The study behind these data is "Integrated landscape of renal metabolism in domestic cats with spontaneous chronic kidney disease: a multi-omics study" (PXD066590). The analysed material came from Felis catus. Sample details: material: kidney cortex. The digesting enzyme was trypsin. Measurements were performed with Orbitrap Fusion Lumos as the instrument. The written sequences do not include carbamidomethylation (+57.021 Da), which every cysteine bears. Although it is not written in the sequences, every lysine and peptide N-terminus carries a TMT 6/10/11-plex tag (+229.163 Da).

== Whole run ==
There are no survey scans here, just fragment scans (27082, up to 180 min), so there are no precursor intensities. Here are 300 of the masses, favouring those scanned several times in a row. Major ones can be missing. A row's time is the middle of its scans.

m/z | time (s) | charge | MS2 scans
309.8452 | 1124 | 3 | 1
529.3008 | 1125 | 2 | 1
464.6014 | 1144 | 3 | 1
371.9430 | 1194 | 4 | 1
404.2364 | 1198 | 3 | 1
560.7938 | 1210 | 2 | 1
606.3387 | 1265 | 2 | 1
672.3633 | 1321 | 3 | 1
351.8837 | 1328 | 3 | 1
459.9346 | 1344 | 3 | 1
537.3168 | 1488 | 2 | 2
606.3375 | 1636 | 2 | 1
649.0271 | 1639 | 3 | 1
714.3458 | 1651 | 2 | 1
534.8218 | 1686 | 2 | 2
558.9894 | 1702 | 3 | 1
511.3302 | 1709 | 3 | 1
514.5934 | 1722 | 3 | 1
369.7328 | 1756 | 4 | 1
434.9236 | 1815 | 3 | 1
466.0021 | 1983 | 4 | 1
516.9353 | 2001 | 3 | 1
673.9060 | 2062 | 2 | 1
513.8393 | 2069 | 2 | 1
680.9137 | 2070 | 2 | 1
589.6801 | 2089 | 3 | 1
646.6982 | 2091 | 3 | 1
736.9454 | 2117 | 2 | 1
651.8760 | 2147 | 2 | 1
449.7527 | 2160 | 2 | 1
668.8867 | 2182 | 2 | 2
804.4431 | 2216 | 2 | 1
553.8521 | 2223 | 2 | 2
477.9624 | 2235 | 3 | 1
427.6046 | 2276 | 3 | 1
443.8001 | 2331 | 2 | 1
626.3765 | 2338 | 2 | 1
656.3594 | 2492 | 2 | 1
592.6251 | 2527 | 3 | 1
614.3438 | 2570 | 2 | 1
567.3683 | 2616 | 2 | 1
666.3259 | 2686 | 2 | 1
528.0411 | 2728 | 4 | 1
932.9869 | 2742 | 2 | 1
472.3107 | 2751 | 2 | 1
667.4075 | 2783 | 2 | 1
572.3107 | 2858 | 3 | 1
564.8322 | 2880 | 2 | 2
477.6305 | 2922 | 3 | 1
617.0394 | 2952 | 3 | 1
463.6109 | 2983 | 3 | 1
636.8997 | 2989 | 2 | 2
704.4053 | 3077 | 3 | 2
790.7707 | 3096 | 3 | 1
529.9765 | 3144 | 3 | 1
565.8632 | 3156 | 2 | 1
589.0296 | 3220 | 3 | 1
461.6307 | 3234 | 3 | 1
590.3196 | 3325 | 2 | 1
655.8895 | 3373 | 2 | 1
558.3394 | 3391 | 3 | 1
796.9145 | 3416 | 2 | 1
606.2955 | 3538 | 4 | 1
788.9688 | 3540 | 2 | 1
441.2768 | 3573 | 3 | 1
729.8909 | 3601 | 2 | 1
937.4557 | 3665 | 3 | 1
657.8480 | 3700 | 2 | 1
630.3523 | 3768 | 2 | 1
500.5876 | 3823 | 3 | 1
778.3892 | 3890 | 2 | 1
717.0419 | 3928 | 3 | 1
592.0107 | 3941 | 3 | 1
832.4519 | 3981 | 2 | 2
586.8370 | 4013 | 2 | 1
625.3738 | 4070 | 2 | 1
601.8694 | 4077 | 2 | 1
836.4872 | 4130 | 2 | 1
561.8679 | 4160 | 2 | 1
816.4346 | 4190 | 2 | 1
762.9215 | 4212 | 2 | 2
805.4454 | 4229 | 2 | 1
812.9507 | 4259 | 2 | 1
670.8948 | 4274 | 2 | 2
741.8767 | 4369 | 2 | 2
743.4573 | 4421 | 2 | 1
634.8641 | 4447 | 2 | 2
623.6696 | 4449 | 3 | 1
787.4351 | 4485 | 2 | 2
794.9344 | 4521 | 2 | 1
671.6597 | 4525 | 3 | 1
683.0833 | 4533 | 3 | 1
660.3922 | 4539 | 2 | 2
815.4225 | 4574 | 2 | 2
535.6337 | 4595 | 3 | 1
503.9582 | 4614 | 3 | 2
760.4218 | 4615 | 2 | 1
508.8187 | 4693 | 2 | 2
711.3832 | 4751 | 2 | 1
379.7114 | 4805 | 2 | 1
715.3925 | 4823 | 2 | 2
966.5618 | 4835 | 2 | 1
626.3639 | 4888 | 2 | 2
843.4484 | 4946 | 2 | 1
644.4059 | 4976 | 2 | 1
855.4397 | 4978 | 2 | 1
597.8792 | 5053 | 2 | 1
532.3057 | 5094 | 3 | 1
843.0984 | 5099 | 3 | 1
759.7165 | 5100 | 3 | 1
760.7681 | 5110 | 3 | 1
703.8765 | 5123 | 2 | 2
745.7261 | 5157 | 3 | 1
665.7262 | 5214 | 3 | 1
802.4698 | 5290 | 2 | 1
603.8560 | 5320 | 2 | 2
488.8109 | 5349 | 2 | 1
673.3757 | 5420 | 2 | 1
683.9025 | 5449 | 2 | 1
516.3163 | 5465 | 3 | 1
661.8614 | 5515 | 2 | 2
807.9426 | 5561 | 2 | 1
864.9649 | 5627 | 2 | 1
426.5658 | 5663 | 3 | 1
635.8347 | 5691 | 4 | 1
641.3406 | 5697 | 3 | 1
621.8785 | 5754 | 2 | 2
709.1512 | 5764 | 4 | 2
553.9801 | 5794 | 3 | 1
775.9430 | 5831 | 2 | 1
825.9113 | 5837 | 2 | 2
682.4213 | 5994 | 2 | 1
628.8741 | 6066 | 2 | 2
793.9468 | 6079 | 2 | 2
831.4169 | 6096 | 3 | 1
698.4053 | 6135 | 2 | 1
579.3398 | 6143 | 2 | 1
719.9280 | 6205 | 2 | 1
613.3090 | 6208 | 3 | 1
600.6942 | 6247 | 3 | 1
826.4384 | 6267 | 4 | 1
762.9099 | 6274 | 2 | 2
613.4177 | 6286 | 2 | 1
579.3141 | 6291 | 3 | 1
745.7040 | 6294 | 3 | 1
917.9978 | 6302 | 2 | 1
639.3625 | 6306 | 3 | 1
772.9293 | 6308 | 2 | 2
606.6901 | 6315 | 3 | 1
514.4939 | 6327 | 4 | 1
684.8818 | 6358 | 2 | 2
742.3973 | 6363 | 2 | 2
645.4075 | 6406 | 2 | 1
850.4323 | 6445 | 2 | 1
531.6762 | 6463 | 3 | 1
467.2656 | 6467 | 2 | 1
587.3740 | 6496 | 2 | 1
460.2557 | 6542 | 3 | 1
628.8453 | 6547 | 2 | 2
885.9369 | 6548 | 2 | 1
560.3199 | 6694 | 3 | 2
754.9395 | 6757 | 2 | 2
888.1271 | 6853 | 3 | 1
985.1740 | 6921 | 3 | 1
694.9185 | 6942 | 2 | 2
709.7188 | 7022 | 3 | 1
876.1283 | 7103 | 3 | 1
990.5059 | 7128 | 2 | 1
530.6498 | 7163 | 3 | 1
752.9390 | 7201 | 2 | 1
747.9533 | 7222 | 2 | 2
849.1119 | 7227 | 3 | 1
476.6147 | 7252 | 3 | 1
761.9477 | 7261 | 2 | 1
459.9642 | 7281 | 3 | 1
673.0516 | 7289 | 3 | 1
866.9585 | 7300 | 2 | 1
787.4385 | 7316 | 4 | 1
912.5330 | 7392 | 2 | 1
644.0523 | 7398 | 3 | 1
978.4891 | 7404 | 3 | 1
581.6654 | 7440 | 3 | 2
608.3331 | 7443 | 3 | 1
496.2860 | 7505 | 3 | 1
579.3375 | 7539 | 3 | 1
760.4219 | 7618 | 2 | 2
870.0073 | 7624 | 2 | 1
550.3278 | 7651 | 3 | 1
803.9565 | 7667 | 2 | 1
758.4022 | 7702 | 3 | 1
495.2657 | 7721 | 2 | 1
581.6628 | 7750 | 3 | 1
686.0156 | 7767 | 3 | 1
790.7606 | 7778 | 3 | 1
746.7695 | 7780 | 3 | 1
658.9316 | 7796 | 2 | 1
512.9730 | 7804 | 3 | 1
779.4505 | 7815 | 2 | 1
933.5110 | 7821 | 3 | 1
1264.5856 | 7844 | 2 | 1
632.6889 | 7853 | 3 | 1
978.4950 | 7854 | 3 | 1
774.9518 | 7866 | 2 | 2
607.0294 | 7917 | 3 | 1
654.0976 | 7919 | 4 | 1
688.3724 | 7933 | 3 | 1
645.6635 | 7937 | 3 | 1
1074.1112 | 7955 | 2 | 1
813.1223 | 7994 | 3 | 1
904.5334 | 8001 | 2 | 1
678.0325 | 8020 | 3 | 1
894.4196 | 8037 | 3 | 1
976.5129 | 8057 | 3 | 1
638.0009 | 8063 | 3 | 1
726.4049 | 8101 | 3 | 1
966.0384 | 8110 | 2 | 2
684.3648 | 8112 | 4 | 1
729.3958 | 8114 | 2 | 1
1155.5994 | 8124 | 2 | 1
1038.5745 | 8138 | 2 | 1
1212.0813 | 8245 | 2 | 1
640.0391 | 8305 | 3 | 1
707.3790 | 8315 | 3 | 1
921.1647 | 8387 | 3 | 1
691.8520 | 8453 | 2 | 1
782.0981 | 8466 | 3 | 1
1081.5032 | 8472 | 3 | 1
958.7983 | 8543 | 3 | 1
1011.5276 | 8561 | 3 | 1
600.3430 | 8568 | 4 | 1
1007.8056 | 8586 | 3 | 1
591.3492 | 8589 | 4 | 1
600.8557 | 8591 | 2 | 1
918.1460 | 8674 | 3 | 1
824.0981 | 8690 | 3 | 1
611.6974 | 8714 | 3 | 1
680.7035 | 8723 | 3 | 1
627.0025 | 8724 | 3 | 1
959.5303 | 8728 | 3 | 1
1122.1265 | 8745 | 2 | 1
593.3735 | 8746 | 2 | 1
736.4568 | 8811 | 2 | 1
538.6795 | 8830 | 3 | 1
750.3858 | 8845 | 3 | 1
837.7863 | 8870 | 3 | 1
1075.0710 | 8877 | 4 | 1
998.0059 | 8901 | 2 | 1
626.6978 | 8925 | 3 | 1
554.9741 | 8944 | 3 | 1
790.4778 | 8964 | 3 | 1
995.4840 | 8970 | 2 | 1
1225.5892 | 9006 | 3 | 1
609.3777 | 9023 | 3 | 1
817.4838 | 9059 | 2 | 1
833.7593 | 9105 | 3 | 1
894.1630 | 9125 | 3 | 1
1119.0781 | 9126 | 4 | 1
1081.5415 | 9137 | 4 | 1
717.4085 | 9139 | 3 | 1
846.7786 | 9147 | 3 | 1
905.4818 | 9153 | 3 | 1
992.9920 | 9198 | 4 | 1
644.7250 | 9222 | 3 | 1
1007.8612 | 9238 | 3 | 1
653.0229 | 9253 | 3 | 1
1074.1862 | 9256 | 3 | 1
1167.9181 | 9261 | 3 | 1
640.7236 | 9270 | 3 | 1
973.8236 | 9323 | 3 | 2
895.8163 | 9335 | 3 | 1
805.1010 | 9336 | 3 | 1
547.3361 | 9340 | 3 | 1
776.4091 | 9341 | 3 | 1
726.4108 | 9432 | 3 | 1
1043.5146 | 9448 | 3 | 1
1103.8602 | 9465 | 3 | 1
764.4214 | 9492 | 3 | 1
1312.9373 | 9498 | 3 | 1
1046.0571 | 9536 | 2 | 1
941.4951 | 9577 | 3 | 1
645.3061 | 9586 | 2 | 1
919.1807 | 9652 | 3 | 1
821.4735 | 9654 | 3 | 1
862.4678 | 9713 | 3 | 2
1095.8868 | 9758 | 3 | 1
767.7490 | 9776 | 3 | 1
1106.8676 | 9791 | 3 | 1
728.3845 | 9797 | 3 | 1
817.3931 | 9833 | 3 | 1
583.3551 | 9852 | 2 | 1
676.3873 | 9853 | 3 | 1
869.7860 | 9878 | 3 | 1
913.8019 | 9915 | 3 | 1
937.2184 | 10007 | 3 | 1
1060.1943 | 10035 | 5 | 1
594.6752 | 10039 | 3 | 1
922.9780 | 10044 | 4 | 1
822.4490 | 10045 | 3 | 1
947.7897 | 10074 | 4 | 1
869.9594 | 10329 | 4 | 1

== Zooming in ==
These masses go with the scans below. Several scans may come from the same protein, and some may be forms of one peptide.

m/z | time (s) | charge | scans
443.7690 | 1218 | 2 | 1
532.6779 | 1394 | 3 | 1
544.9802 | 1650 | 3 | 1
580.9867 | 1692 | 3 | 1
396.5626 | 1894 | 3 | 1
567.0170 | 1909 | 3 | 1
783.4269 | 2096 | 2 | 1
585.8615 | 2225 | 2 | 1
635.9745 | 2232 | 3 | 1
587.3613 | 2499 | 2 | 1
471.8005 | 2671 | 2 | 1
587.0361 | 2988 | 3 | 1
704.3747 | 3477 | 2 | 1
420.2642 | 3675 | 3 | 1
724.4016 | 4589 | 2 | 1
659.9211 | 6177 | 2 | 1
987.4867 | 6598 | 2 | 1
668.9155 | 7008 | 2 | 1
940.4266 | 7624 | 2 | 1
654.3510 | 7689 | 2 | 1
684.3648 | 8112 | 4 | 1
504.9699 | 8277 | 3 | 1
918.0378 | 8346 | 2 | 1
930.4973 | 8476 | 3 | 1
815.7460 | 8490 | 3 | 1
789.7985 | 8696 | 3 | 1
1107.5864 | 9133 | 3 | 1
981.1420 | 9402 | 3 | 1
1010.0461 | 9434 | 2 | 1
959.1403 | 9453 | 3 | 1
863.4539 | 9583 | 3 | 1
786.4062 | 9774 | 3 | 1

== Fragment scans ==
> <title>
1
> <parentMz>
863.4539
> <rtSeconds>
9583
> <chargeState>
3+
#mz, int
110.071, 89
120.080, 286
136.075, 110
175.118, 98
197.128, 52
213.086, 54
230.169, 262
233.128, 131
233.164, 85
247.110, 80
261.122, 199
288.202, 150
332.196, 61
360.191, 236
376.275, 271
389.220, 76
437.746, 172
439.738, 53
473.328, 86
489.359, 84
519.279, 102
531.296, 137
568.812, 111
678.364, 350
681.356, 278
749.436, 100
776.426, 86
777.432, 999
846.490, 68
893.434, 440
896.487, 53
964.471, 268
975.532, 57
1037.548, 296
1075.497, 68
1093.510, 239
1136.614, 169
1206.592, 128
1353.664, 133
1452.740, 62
Fragment annotation:
- imm. F, 120.080
- imm. Y, 136.075
- y1, 175.118
- internal VP, 197.128
- internal PD, 213.086
- whole tag, 230.169
- internal PY-28, 233.128
- internal PY, 261.122
- y2, 288.202
- internal VPY, 360.191
- b3, 531.296
- b4, 678.364
- y5, 681.356
- a5, 749.436
- b5, 777.432
- y7, 893.434
- y8, 964.471
- b7, 1037.548
- y9-18, 1075.497
- y9, 1093.510
- b8, 1136.614
- y10, 1206.592
- y11, 1353.664
- y12, 1452.740
Ranked matches:
- TAEFVPYVVFIEAPDYETLR - very strong, 99%

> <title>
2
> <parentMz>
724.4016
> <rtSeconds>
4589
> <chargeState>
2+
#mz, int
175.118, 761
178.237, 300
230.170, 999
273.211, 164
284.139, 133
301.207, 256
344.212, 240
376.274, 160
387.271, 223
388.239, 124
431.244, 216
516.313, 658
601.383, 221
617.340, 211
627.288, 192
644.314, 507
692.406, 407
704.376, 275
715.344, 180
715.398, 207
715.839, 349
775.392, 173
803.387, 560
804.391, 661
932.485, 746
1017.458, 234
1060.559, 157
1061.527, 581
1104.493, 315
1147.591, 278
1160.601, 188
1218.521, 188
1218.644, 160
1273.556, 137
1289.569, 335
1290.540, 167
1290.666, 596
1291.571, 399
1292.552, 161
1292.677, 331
Fragment annotation:
- y1, 175.118
- whole tag, 230.170
- a1, 273.211
- b1, 301.207
- y3, 387.271
- b2, 388.239
- y4, 516.313
- b4, 617.340
- b5, 704.376
- precursor-18^2+, 715.398
- b7, 932.485
- y9, 1060.559
- b8, 1061.527
- y10, 1147.591
- b9, 1160.601
Ranked matches:
- ASTQSLDEVLR - very strong, 99%

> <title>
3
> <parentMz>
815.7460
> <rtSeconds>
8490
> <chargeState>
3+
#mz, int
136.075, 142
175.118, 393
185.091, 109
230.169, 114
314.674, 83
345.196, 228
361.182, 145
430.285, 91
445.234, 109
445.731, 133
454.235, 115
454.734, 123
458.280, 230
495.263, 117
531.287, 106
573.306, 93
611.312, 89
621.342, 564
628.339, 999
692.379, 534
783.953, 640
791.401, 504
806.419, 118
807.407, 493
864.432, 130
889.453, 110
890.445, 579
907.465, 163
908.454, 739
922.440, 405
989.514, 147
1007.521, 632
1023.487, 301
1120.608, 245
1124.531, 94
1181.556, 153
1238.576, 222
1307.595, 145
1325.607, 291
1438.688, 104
Fragment annotation: no ion series assigned
Ranked matches: no reliable match
A peptide near this m/z would explain some peaks: DLYANTVLSGGTTMYPGIADR (3+, m/z 815.42): y1 175.118, y3 361.182, b2 458.280, y5 531.287, b3 621.342, y6 628.339, b4 692.379, y7 791.401, b5 806.419, y8 922.440, y9 1023.487, y11 1181.556, y12 1238.576, y13 1325.607

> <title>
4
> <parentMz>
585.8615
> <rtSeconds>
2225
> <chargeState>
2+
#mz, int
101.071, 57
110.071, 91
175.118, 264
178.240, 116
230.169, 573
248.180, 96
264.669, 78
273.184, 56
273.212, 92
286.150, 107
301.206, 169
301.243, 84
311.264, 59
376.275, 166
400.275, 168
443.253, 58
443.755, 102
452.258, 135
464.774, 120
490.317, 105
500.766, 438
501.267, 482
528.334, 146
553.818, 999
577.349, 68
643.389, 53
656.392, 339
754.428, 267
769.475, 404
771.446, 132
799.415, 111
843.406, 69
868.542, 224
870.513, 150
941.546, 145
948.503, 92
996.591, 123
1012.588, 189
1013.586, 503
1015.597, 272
Fragment annotation:
- imm. Q, 101.071
- y1, 175.118
- whole tag, 230.169
- a1, 273.212
- y2-17, 286.150
- b1, 301.206
- b2, 400.275
- b3, 528.334
- precursor-17^2+, 577.349
- y5, 643.389
- b4, 656.392
- b5, 769.475
- y6, 771.446
- b6, 868.542
- y7, 870.513
Ranked matches:
- AVQQLVQR - very strong, 99%

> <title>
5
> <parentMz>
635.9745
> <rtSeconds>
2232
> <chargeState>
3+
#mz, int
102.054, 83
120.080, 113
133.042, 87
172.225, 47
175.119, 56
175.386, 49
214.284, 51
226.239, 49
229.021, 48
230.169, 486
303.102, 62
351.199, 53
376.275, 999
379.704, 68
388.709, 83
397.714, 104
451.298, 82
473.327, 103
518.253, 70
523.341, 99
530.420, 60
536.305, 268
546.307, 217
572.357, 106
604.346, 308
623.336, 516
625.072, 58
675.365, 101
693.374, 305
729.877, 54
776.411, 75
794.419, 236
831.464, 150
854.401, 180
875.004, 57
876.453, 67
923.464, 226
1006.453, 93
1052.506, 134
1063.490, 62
Fragment annotation:
- imm. E, 102.054
- imm. F, 120.080
- imm. C(cam), 133.042
- whole tag, 230.169
- y1, 376.275
- y2, 536.305
- b3, 546.307
- y3, 623.336
- b4-18, 675.365
- b4, 693.374
- b5-18, 776.411
- b5, 794.419
- y5, 854.401
- b6, 923.464
- b7, 1052.506
Ranked matches:
- SQTFTEECASCK - very strong, 99%

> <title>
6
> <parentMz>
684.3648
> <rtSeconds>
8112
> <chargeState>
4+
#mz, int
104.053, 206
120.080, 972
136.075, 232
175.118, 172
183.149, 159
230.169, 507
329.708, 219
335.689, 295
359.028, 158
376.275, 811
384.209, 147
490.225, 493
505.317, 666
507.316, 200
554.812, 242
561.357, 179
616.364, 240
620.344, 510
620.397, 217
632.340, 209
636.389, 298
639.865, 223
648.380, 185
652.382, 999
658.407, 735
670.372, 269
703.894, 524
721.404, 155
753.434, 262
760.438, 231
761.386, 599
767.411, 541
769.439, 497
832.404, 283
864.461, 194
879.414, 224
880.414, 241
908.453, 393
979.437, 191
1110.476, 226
Fragment annotation:
- imm. M, 104.053
- imm. F, 120.080
- whole tag, 230.169
- b4^2+, 335.689
- y1, 376.275
- y2, 505.317
- b8^2+, 554.812
- b10^2+, 639.865
- y3, 652.382
- b4, 670.372
- b11^2+, 703.894
- y4, 753.434
- b12^2+, 760.438
- b5, 769.439
- y5-18, 864.461
Ranked matches:
- TTTHVPLELGQIMDSETFEK - very strong, 99%

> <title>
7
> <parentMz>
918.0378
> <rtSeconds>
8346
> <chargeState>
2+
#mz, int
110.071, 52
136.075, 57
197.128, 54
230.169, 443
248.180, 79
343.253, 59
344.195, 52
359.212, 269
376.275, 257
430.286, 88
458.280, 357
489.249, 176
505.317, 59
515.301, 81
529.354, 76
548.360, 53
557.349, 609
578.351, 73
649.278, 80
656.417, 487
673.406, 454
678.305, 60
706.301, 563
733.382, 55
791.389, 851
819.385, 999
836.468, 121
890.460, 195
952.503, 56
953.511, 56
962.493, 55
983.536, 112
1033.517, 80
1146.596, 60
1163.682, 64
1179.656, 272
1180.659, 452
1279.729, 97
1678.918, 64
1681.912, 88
Fragment annotation:
- imm. Y, 136.075
- whole tag, 230.169
- internal PVF, 344.195
- b1, 359.212
- y1, 376.275
- a2, 430.286
- b2, 458.280
- y2, 505.317
- a3, 529.354
- b3, 557.349
- b4, 656.417
- y4, 673.406
- y5, 836.468
- y6, 983.536
- y8, 1179.656
Ranked matches:
- EVVVPVFYPAEK - very strong, 99%

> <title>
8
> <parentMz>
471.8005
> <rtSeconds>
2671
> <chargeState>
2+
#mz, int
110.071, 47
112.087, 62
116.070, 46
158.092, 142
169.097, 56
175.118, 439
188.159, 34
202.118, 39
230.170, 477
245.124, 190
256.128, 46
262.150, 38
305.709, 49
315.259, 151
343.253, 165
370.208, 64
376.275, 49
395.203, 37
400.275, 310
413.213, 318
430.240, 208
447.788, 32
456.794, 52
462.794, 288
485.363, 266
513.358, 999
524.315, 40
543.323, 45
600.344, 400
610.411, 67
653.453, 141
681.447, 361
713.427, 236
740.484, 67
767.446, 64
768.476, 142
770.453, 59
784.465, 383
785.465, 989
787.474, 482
Fragment annotation:
- imm. R-17, 112.087
- y1-17, 158.092
- internal PA, 169.097
- y1, 175.118
- whole tag, 230.170
- y2-17, 245.124
- internal PAS, 256.128
- y2, 262.150
- a1, 315.259
- b1, 343.253
- b2, 400.275
- y4-17, 413.213
- y4, 430.240
- precursor-18^2+, 462.794
- a3, 485.363
- b3, 513.358
- y5, 543.323
- y6, 600.344
- b4, 610.411
- a5, 653.453
- b5, 681.447
- a6, 740.484
- b6, 768.476
Ranked matches:
- LGLPASR - very strong, 99%

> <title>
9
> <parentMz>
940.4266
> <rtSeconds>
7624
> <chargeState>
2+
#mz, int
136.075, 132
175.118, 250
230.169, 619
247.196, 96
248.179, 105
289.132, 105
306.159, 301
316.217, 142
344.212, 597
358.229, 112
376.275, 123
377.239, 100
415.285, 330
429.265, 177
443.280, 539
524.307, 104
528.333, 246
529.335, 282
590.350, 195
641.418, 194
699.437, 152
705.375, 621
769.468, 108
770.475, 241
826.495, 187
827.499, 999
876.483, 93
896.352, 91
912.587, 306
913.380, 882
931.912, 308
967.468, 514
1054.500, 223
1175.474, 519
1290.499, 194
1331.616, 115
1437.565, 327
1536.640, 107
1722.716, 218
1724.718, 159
Fragment annotation:
- imm. Y, 136.075
- y1, 175.118
- whole tag, 230.169
- y2-17, 289.132
- y2, 306.159
- a1, 316.217
- b1, 344.212
- a2, 415.285
- b2, 443.280
- b3, 590.350
- b4, 705.375
- y7-17, 896.352
- y7, 913.380
- precursor-17^2+, 931.912
- b6, 967.468
- b7, 1054.500
- y9, 1175.474
- y10, 1290.499
- b9, 1331.616
- y11, 1437.565
- y12, 1536.640
Ranked matches:
- NVFDFDSYNNEMR - very strong, 99%

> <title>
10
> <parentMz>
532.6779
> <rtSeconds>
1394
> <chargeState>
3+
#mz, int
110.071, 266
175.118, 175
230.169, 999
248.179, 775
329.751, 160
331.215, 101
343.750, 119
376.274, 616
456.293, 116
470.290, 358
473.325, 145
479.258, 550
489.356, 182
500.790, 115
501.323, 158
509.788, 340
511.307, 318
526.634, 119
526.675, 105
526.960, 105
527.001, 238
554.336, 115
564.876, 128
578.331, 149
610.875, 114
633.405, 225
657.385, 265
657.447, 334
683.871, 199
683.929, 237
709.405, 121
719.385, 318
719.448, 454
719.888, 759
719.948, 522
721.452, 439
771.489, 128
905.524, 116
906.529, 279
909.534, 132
Fragment annotation:
- imm. H, 110.071
- whole tag, 230.169
- b1, 331.215
- y1, 376.274
- b4^2+, 470.290
- y2, 489.356
- precursor-18^3+, 526.675
- precursor-17^3+, 527.001
- b6^2+, 554.336
- y6^2+, 564.876
- b7^2+, 610.875
- y7^2+, 633.405
- y4, 657.447
- y5, 771.489
Ranked matches:
- THKNPALK - very strong, 99%

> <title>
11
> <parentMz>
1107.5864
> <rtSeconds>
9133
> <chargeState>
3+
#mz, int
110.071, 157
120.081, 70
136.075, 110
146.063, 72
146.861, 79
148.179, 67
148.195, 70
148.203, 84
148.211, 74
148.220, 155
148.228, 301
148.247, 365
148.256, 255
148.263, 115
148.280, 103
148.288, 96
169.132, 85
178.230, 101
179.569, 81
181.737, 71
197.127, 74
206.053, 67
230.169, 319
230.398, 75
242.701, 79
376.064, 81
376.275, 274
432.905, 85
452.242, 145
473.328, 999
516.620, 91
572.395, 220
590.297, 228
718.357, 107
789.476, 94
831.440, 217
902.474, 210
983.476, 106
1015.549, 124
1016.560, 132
Fragment annotation:
- imm. H, 110.071
- imm. F, 120.081
- imm. Y, 136.075
- internal VP-28, 169.132
- internal VP, 197.127
- whole tag, 230.169
- y1, 376.275
- y2, 473.328
- y3, 572.395
- b4, 590.297
- b6, 718.357
- b7, 831.440
- b8, 902.474
Ranked matches:
- SGTDGAIALTGVDEAYTLEEFQHLVPK at M+1 - strong, 90%

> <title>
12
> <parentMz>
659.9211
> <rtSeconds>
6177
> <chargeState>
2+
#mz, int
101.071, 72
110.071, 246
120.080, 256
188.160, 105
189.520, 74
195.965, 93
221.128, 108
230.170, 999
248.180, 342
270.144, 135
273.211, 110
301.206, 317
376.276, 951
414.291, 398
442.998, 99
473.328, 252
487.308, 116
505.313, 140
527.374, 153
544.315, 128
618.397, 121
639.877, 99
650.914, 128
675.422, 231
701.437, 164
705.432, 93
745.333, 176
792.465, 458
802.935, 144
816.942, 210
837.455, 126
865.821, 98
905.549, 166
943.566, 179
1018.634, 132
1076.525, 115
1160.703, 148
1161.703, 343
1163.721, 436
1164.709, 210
Fragment annotation:
- whole tag, 230.170
- a1, 273.211
- b1, 301.206
- y1, 376.276
- b2, 414.291
- y2-18, 487.308
- y2, 505.313
- b3, 527.374
- y3, 618.397
- precursor-18^2+, 650.914
- b5, 701.437
- y4, 705.432
- y5, 792.465
- y6, 905.549
- b7, 943.566
- y7, 1018.634
Ranked matches:
- ALLSSIEK - very strong, 99%

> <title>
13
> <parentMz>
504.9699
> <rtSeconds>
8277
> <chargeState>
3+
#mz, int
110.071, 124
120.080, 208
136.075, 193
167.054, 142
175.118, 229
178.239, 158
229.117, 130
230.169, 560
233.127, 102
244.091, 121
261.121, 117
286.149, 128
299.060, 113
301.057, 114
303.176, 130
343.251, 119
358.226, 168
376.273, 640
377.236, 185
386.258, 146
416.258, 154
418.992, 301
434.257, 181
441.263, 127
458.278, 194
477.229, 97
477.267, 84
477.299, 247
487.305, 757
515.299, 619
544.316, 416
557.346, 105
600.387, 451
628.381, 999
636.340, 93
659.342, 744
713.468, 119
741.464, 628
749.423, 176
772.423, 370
Fragment annotation:
- y1, 175.118
- internal ID, 229.117
- whole tag, 230.169
- internal DQ, 244.091
- y2-17, 286.149
- y2, 303.176
- b1, 343.251
- y3, 416.258
- y7-18^2+, 434.257
- b2, 458.278
- a3, 487.305
- b3, 515.299
- y4, 544.316
- a4, 600.387
- b4, 628.381
- y5, 659.342
- a5, 713.468
- b5, 741.464
- y6, 772.423
Ranked matches:
- IDGLLIDQIQR - very strong, 99%

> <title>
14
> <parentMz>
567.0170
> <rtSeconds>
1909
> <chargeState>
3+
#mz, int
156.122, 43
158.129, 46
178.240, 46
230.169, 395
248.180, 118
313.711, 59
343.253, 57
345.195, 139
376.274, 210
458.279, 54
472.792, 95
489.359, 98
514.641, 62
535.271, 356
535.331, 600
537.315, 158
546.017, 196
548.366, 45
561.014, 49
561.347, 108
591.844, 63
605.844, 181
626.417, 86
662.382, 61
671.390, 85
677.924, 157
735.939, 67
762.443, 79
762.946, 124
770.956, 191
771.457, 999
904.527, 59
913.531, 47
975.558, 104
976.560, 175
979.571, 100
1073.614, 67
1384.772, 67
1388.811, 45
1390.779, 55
Fragment annotation:
- whole tag, 230.169
- y3^2+, 313.711
- b1, 345.195
- y1, 376.274
- b2, 458.279
- b4^2+, 472.792
- y2, 489.359
- b5^2+, 537.315
- precursor-18^3+, 561.014
- b6^2+, 605.844
- y3, 626.417
- b7^2+, 662.382
- y7^2+, 677.924
- b5, 1073.614
Ranked matches:
- DLKEEHLK - very strong, 99%

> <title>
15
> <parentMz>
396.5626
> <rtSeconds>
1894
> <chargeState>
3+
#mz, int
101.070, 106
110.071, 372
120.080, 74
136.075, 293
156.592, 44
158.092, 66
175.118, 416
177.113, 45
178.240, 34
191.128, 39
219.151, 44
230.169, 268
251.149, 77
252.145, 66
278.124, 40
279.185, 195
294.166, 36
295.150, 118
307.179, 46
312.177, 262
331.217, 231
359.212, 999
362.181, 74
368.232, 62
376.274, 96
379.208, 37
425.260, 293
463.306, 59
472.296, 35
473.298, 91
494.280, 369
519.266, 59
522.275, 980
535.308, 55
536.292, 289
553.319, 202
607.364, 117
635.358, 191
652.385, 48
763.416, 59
Fragment annotation:
- imm. Q, 101.070
- imm. H, 110.071
- imm. Y, 136.075
- y2^2+, 156.592
- y1-17, 158.092
- y1, 175.118
- whole tag, 230.169
- internal LH, 251.149
- y2-18, 294.166
- y2-17, 295.150
- y2, 312.177
- a1, 331.217
- b1, 359.212
- internal QLH, 379.208
- y3, 425.260
- a2, 494.280
- b2, 522.275
- y4-18, 535.308
- y4-17, 536.292
- y4, 553.319
- a3, 607.364
- b3, 635.358
- b4, 763.416
Ranked matches:
- EYIQLHR - very strong, 99%

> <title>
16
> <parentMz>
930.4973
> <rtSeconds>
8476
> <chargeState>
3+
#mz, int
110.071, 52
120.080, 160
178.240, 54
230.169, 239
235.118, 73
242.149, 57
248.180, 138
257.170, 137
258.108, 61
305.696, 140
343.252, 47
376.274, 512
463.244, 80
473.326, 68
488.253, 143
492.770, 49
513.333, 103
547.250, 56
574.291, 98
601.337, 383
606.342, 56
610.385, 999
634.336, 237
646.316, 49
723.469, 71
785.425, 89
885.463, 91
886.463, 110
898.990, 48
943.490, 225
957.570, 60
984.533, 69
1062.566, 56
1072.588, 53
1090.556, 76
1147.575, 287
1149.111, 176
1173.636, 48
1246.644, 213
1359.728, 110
Fragment annotation:
- imm. H, 110.071
- imm. F, 120.080
- whole tag, 230.169
- internal PH, 235.118
- internal IQ, 242.149
- y2^2+, 257.170
- internal QE, 258.108
- y3^2+, 305.696
- y1, 376.274
- b2, 488.253
- y2, 513.333
- internal PSTGFG, 547.250
- b3, 601.337
- y3, 610.385
- y4, 723.469
- b5, 785.425
- b6, 886.463
- b7, 943.490
- y6, 957.570
- a8, 1062.566
- y7, 1072.588
- b8, 1090.556
- b9, 1147.575
- y8, 1173.636
- b10, 1246.644
- b11, 1359.728
Ranked matches:
- EELPSTGFGVIQETDFSIPHK - very strong, 99%

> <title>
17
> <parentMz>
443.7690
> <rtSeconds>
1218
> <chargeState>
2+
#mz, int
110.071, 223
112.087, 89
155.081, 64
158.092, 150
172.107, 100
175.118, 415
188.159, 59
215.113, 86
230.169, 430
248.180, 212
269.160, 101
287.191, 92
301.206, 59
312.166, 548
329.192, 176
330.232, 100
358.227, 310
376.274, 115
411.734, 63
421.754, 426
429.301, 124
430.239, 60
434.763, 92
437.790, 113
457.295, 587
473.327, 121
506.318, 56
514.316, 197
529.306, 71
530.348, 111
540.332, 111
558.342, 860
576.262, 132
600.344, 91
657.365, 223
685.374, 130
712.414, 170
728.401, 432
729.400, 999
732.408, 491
Fragment annotation:
- imm. R-17, 112.087
- internal PG, 155.081
- y1-17, 158.092
- y1, 175.118
- y2-17, 215.113
- whole tag, 230.169
- b1, 287.191
- y3-17, 312.166
- y3, 329.192
- a2, 330.232
- b2, 358.227
- a3, 429.301
- y4, 430.239
- precursor-18^2+, 434.763
- b3, 457.295
- y5, 529.306
- a4, 530.348
- b4-18, 540.332
- b4, 558.342
- y6, 600.344
- b6, 712.414
Ranked matches:
- GAVTPGR - moderate, 70%
- something else - very weak, 30%

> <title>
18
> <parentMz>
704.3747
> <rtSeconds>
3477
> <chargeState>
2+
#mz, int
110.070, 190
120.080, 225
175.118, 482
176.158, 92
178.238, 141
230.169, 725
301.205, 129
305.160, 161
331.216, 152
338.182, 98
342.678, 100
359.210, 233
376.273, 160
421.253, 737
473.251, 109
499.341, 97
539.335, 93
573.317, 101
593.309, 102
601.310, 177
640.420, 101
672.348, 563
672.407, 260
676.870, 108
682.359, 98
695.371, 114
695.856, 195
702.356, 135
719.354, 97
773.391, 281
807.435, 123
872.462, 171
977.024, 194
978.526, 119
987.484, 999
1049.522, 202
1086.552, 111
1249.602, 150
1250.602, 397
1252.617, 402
Fragment annotation:
- imm. F, 120.080
- y1, 175.118
- whole tag, 230.169
- y2-17, 305.160
- a1, 331.216
- b1, 359.210
- y3, 421.253
- b2, 473.251
- a3, 573.317
- b3, 601.310
- precursor-18^2+, 695.371
- precursor-17^2+, 695.856
- b4, 702.356
- b5, 773.391
- y7, 807.435
- b6, 872.462
- b7, 987.484
- y9, 1049.522
- b8, 1086.552
Ranked matches:
- ENQTAVDVFR - very strong, 99%

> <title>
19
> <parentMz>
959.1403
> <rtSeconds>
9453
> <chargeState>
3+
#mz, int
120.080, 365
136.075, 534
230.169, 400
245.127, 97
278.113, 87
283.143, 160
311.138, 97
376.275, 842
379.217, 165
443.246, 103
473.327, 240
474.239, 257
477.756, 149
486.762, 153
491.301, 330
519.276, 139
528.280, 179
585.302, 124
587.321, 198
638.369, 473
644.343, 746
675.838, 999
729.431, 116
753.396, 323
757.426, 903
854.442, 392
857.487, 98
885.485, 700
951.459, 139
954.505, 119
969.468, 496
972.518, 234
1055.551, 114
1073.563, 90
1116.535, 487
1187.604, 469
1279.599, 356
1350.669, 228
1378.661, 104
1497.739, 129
Fragment annotation:
- imm. F, 120.080
- imm. Y, 136.075
- whole tag, 230.169
- internal NY, 278.113
- internal YF-28, 283.143
- internal YF, 311.138
- y1, 376.275
- b2, 474.239
- y2, 491.301
- b3, 587.321
- y3, 638.369
- b4, 644.343
- a5, 729.431
- y4, 753.396
- b5, 757.426
- y5, 854.442
- a6, 857.487
- b6, 885.485
- y6-18, 951.459
- b7-18, 954.505
- y6, 969.468
- b7, 972.518
- b8-18, 1055.551
- b8, 1073.563
- y7, 1116.535
- b9, 1187.604
- y8, 1279.599
- b10, 1350.669
- y9, 1378.661
- b11, 1497.739
Ranked matches:
- EDLGLQSTNYFVYFDTDFDK - very strong, 99%

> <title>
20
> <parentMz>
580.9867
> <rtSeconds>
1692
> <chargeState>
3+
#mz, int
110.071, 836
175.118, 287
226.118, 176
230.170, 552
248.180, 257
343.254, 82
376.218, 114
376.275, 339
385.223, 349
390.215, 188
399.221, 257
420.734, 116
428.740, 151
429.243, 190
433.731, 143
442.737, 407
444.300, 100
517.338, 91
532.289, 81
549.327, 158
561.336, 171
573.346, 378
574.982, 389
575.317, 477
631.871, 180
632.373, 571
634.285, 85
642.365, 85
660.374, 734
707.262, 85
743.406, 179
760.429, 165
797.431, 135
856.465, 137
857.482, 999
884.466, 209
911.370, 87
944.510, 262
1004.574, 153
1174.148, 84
Fragment annotation:
- imm. H, 110.071
- y1, 175.118
- internal PQ, 226.118
- whole tag, 230.170
- b1, 343.254
- b5-18^2+, 390.215
- b5^2+, 399.221
- y8-17^2+, 420.734
- y8^2+, 429.243
- b6-18^2+, 433.731
- b6^2+, 442.737
- b2, 444.300
- y10-18^2+, 532.289
- y5, 561.336
- b3, 573.346
- precursor-18^3+, 574.982
- precursor-17^3+, 575.317
- y6, 632.373
- b4-18, 642.365
- b4, 660.374
- y7-17, 743.406
- y7, 760.429
- b5, 797.431
- a6, 856.465
- y8, 857.482
- b6, 884.466
- y9, 944.510
Ranked matches:
- LTESHSPQASVTVR - very strong, 99%

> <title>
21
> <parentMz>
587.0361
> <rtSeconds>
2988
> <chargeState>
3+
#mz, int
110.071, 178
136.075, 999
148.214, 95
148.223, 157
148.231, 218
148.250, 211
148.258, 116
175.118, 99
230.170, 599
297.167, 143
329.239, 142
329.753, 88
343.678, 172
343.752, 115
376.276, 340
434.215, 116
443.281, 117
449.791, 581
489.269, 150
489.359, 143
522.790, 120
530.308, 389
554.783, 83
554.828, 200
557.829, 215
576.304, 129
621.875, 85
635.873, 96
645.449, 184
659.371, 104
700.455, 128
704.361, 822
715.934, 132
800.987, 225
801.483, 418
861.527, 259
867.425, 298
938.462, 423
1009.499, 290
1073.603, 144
Fragment annotation:
- whole tag, 230.170
- b1, 329.239
- b2^2+, 343.752
- y1, 376.276
- b4^2+, 449.791
- y2, 489.359
- b6^2+, 557.829
- b8^2+, 635.873
- y4, 645.449
- y9^2+, 715.934
- y6, 861.527
- y8, 1073.603
Ranked matches:
- VKPDTN[Deamidated]GVIK - very strong, 98%

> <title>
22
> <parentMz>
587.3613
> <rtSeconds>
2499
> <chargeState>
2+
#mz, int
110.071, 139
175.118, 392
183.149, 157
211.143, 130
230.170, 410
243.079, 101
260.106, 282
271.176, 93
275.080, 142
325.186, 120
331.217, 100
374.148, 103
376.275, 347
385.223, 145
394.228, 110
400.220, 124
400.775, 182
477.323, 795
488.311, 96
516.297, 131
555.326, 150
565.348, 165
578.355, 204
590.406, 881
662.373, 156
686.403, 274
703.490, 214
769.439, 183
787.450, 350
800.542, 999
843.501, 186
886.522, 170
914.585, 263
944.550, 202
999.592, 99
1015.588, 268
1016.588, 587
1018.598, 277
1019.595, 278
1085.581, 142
Fragment annotation:
- y1, 175.118
- whole tag, 230.170
- y2-17, 271.176
- b1, 331.217
- b3, 516.297
- precursor-18^2+, 578.355
- b5, 686.403
- y8, 843.501
- b7, 886.522
- b8, 999.592
Ranked matches:
- TNALGSILR - very strong, 99%

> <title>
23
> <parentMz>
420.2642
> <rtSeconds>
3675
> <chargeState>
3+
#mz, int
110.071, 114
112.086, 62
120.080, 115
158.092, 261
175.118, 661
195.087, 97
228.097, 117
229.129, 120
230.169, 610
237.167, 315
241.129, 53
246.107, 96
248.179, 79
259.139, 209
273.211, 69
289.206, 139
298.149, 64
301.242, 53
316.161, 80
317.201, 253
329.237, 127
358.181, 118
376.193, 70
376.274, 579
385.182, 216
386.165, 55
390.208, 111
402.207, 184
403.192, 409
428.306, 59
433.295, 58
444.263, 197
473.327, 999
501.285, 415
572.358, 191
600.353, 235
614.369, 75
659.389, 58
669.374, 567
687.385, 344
Fragment annotation:
- whole tag, 230.169
- y2^2+, 237.167
- a1, 301.242
- b1, 329.237
- y1, 376.274
- b2, 444.263
- y2, 473.327
- b3, 501.285
- a4, 572.358
- b4, 600.353
- a5, 659.389
- b5-18, 669.374
- b5, 687.385
Ranked matches:
- VDGVSVPK - very strong, 99%

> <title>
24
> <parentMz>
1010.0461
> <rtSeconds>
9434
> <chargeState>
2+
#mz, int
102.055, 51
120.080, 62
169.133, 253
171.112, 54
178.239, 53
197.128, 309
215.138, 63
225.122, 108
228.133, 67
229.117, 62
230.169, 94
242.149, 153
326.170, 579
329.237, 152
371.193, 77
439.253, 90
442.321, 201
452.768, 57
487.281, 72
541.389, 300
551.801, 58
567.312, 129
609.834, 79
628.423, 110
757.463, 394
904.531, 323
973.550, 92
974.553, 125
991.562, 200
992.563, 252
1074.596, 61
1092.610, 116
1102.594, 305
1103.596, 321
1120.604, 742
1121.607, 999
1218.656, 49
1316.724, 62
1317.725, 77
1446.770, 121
Fragment annotation:
- imm. E, 102.055
- imm. F, 120.080
- internal VAG, 228.133
- whole tag, 230.169
- internal EPV, 326.170
- b1, 329.237
- internal ELQ, 371.193
- internal PVEL, 439.253
- b2, 442.321
- b3, 541.389
- internal PVELQ, 567.312
- b4, 628.423
- b5, 757.463
- b6, 904.531
- b7-18, 973.550
- b7, 991.562
- a8, 1092.610
- b8-18, 1102.594
- b8-18 13C, 1103.596
- b8, 1120.604
- b8 13C, 1121.607
- b10, 1316.724
- b10 13C, 1317.725
Ranked matches:
- VLVSEFSEPVELQVAGS - very strong, 99%

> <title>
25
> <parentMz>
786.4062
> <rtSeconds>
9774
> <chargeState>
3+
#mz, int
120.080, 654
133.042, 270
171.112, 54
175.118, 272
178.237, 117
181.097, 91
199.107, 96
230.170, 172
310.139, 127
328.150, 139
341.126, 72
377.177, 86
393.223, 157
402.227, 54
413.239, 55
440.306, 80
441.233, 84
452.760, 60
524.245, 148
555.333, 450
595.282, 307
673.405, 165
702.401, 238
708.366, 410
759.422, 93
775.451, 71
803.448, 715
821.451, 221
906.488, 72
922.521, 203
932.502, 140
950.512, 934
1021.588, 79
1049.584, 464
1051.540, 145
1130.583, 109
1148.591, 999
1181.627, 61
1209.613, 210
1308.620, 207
Fragment annotation:
- imm. F, 120.080
- imm. C(cam), 133.042
- internal PT-28, 171.112
- y1, 175.118
- internal PT-18, 181.097
- internal PT, 199.107
- whole tag, 230.170
- internal PTE-18, 310.139
- internal PTE, 328.150
- y3, 377.177
- y7-18^2+, 402.227
- b2, 440.306
- internal PTEI, 441.233
- y4, 524.245
- b3, 555.333
- y5, 595.282
- b4, 702.401
- y6, 708.366
- a5, 775.451
- b5, 803.448
- y7, 821.451
- a6, 922.521
- b6-18, 932.502
- b6, 950.512
- a7, 1021.588
- b7, 1049.584
- y9, 1051.540
- y10-18, 1130.583
- y10, 1148.591
- a8, 1181.627
- b8, 1209.613
- y11, 1308.620
Ranked matches:
- PLDFTFVCPTEIIAFSDR - very strong, 99%

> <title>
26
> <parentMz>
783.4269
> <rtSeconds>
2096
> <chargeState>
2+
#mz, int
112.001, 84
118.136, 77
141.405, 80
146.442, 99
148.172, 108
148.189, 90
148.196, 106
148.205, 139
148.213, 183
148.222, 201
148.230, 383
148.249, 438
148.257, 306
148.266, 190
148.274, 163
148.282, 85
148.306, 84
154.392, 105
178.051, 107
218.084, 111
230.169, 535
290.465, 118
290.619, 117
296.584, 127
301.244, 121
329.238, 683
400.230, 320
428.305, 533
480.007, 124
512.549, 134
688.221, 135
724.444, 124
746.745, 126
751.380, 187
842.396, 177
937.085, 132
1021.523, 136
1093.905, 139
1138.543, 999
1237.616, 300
Fragment annotation:
- whole tag, 230.169
- a1, 301.244
- b1, 329.238
- y4, 400.230
- b2, 428.305
- y8, 842.396
- y11, 1138.543
- y12, 1237.616
Ranked matches:
- VVPAQPSEEGPAR - strong, 90%

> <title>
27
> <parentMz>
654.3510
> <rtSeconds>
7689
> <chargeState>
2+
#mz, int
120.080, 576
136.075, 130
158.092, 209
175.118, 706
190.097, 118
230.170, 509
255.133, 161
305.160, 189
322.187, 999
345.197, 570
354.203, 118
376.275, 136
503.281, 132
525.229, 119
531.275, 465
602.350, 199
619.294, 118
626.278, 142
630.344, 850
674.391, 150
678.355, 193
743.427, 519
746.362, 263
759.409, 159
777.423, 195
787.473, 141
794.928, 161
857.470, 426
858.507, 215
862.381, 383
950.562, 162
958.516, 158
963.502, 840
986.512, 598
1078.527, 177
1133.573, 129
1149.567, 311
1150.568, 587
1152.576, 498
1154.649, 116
Fragment annotation:
- imm. F, 120.080
- y1-17, 158.092
- y1, 175.118
- whole tag, 230.170
- y2-17, 305.160
- y2, 322.187
- b1, 345.197
- a2, 503.281
- b2, 531.275
- a3, 602.350
- b3, 630.344
- y5, 678.355
- b4, 743.427
- y6-18, 759.409
- y6, 777.423
- b5, 857.470
- a6, 958.516
- y7, 963.502
- b6, 986.512
- b7, 1133.573
Ranked matches:
- DWVLNEFR - very strong, 99%

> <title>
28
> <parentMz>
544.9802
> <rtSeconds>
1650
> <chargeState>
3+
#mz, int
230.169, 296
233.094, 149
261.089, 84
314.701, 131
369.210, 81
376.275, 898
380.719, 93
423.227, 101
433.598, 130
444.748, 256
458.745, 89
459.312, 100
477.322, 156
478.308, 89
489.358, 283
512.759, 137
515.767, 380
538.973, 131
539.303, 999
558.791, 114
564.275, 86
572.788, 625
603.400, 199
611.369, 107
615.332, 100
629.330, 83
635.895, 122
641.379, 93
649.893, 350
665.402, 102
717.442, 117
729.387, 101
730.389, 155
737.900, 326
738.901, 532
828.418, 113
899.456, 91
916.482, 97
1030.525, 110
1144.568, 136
Fragment annotation:
- whole tag, 230.169
- b3^2+, 314.701
- y1, 376.275
- b5^2+, 423.227
- b6^2+, 458.745
- y2, 489.358
- b7^2+, 515.767
- precursor-18^3+, 538.973
- precursor-17^3+, 539.303
- b8-17^2+, 564.275
- b8^2+, 572.788
- y3, 603.400
- b3-17, 611.369
- y9-18^2+, 615.332
- b9^2+, 629.330
- y4, 717.442
- b5-17, 828.418
- b6-17, 899.456
- b6, 916.482
- b7, 1030.525
- b8, 1144.568
Ranked matches:
- RLECGANNIK - very strong, 99%

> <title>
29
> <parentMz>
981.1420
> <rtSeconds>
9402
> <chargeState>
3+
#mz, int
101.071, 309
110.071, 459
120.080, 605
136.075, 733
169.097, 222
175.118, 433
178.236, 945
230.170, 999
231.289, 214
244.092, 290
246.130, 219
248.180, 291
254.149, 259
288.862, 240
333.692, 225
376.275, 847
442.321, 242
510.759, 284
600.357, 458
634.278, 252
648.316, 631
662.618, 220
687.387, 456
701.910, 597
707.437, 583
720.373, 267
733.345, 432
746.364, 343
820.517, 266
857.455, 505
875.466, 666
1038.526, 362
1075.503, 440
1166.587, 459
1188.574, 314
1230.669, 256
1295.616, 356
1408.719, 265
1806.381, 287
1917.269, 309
Fragment annotation:
- imm. Q, 101.071
- imm. Y, 136.075
- y1, 175.118
- whole tag, 230.170
- b3, 600.357
- y5, 634.278
- b4, 687.387
- y6, 733.345
- b6-18, 857.455
- b6, 875.466
- b7, 1038.526
- y9, 1075.503
- b8, 1166.587
- y10, 1188.574
- b9, 1295.616
- b10, 1408.719
Ranked matches:
- QELSTSYQELSEELDQVVENSER - very strong, 99%

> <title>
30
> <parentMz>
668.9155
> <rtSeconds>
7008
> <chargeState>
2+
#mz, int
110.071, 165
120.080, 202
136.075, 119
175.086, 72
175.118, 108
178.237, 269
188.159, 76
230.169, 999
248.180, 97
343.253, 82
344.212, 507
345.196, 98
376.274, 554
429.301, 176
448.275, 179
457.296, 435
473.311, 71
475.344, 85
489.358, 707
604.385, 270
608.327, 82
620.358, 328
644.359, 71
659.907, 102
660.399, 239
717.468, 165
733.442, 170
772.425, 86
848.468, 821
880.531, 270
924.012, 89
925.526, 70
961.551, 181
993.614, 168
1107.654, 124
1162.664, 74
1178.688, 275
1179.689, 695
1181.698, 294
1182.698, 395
Fragment annotation:
- imm. Y, 136.075
- whole tag, 230.169
- b1, 344.212
- y1, 376.274
- a2, 429.301
- b2, 457.296
- y2, 489.358
- y3, 604.385
- b3, 620.358
- precursor-18^2+, 659.907
- precursor-17^2+, 660.399
- y4, 717.468
- b4, 733.442
- b5, 848.468
- y5, 880.531
- b6, 961.551
- y6, 993.614
Ranked matches:
- NLYLDLK - very strong, 98%

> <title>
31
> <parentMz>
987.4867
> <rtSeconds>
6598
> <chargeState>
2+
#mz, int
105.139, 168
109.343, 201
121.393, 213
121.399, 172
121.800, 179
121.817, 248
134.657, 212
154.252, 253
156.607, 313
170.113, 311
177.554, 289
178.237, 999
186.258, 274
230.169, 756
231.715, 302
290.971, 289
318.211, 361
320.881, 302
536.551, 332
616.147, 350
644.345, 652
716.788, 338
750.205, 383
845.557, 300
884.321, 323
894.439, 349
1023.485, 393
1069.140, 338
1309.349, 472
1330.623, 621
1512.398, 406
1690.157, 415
Fragment annotation:
- whole tag, 230.169
- b4, 644.345
- b6, 894.439
- b7, 1023.485
- y12, 1330.623
Ranked matches:
- GLEDSYESSVTFPTGR - weak, 60%
- something else - weak, 40%

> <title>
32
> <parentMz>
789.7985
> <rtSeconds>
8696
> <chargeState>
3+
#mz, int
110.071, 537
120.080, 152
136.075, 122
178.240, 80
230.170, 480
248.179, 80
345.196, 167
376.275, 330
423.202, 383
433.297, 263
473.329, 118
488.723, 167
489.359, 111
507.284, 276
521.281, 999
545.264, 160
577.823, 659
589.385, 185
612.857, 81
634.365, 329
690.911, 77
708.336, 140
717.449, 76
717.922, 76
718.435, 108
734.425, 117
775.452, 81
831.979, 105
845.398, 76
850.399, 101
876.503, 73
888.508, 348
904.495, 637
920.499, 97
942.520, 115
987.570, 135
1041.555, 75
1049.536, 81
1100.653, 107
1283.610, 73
Fragment annotation:
- imm. H, 110.071
- imm. F, 120.080
- whole tag, 230.170
- b1, 345.196
- y1, 376.275
- y2, 433.297
- b7^2+, 521.281
- b8^2+, 577.823
- y4, 589.385
- b9^2+, 634.365
- b10^2+, 690.911
- y5, 717.449
- b4, 718.435
- b5, 775.452
- a6, 876.503
- y7, 888.508
- b6, 904.495
- y8, 987.570
- b7, 1041.555
- y9, 1100.653
Ranked matches:
- DFLLGEHLLLVGNQGVGK - very strong, 99%

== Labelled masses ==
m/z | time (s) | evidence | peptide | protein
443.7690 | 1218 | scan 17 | GAVTPGR (uncertain) | A1BG, if the peptide is right
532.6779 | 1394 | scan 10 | THKNPALK | CAP1
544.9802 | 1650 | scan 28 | RLECGANNIK | UMOD
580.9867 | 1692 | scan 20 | LTESHSPQASVTVR | VWA8
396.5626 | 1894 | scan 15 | EYIQLHR | VWA8
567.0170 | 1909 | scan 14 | DLKEEHLK | CBR4
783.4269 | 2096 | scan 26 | VVPAQPSEEGPAR | EIF4B
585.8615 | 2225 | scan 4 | AVQQLVQR | XPNPEP3
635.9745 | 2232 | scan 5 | SQTFTEECASCK | VWA8
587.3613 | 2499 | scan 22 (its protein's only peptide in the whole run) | TNALGSILR | NARS2 (rests on one peptide)
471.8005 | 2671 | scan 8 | LGLPASR | MTARC2
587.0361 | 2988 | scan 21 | VKPDTN[Deamidated]GVIK | DDX19A
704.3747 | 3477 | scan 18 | ENQTAVDVFR | RHEB
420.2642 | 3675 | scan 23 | VDGVSVPK | EIF4B
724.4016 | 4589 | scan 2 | ASTQSLDEVLR | RETSAT
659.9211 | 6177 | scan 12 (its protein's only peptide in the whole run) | ALLSSIEK | PRTFDC1 (rests on one peptide)
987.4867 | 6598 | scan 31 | GLEDSYESSVTFPTGR (uncertain) | PLBD2, if the peptide is right
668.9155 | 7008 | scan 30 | NLYLDLK | RETSAT
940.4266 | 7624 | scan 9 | NVFDFDSYNNEMR | VWA8
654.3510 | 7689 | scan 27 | DWVLNEFR | DDX17
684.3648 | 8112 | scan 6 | TTTHVPLELGQIMDSETFEK | ZMPSTE24
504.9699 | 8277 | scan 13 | IDGLLIDQIQR | MRPS22
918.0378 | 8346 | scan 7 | EVVVPVFYPAEK | MCAM
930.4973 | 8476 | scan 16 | EELPSTGFGVIQETDFSIPHK | VWA8
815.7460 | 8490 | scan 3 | unknown | -
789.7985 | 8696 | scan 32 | DFLLGEHLLLVGNQGVGK | VWA8
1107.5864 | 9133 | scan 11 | SGTDGAIALTGVDEAYTLEEFQHLVPK at M+1 | XPNPEP3
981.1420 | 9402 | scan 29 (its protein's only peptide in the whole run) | QELSTSYQELSEELDQVVENSER | PACC1 (rests on one peptide)
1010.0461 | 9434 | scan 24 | VLVSEFSEPVELQVAGS | A1BG
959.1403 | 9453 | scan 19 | EDLGLQSTNYFVYFDTDFDK | RETSAT
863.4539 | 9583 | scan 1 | TAEFVPYVVFIEAPDYETLR | MPP2
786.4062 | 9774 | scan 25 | PLDFTFVCPTEIIAFSDR | PRDX1

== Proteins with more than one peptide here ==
- Scans 2, 19 and 30: 3 peptides of All-trans-retinol 13,14-reductase (RETSAT, A0ABI7W0M5). These scans cover residues 240-250, 402-421 and 594-600 of its 611 residues.
- Scans 4 and 11: 2 peptides of Aminopeptidase P N-terminal domain-containing protein (XPNPEP3, A0ABI8ACG2). These scans cover residues 168-194 and 235-242 of its 524 residues.
- Scans 5, 9, 15, 16, 20 and 32: 6 peptides of VWFA domain-containing protein (VWA8, A0ABI7Y807). These scans cover residues 382-395, 770-787, 803-809, 1001-1013, 1094-1105 and 1314-1334 of its 1906 residues.
- Scans 23 and 26: 2 peptides of RRM domain-containing protein (EIF4B, A0ABI8AMC7). These scans cover residues 517-529 and 535-542 of its 616 residues.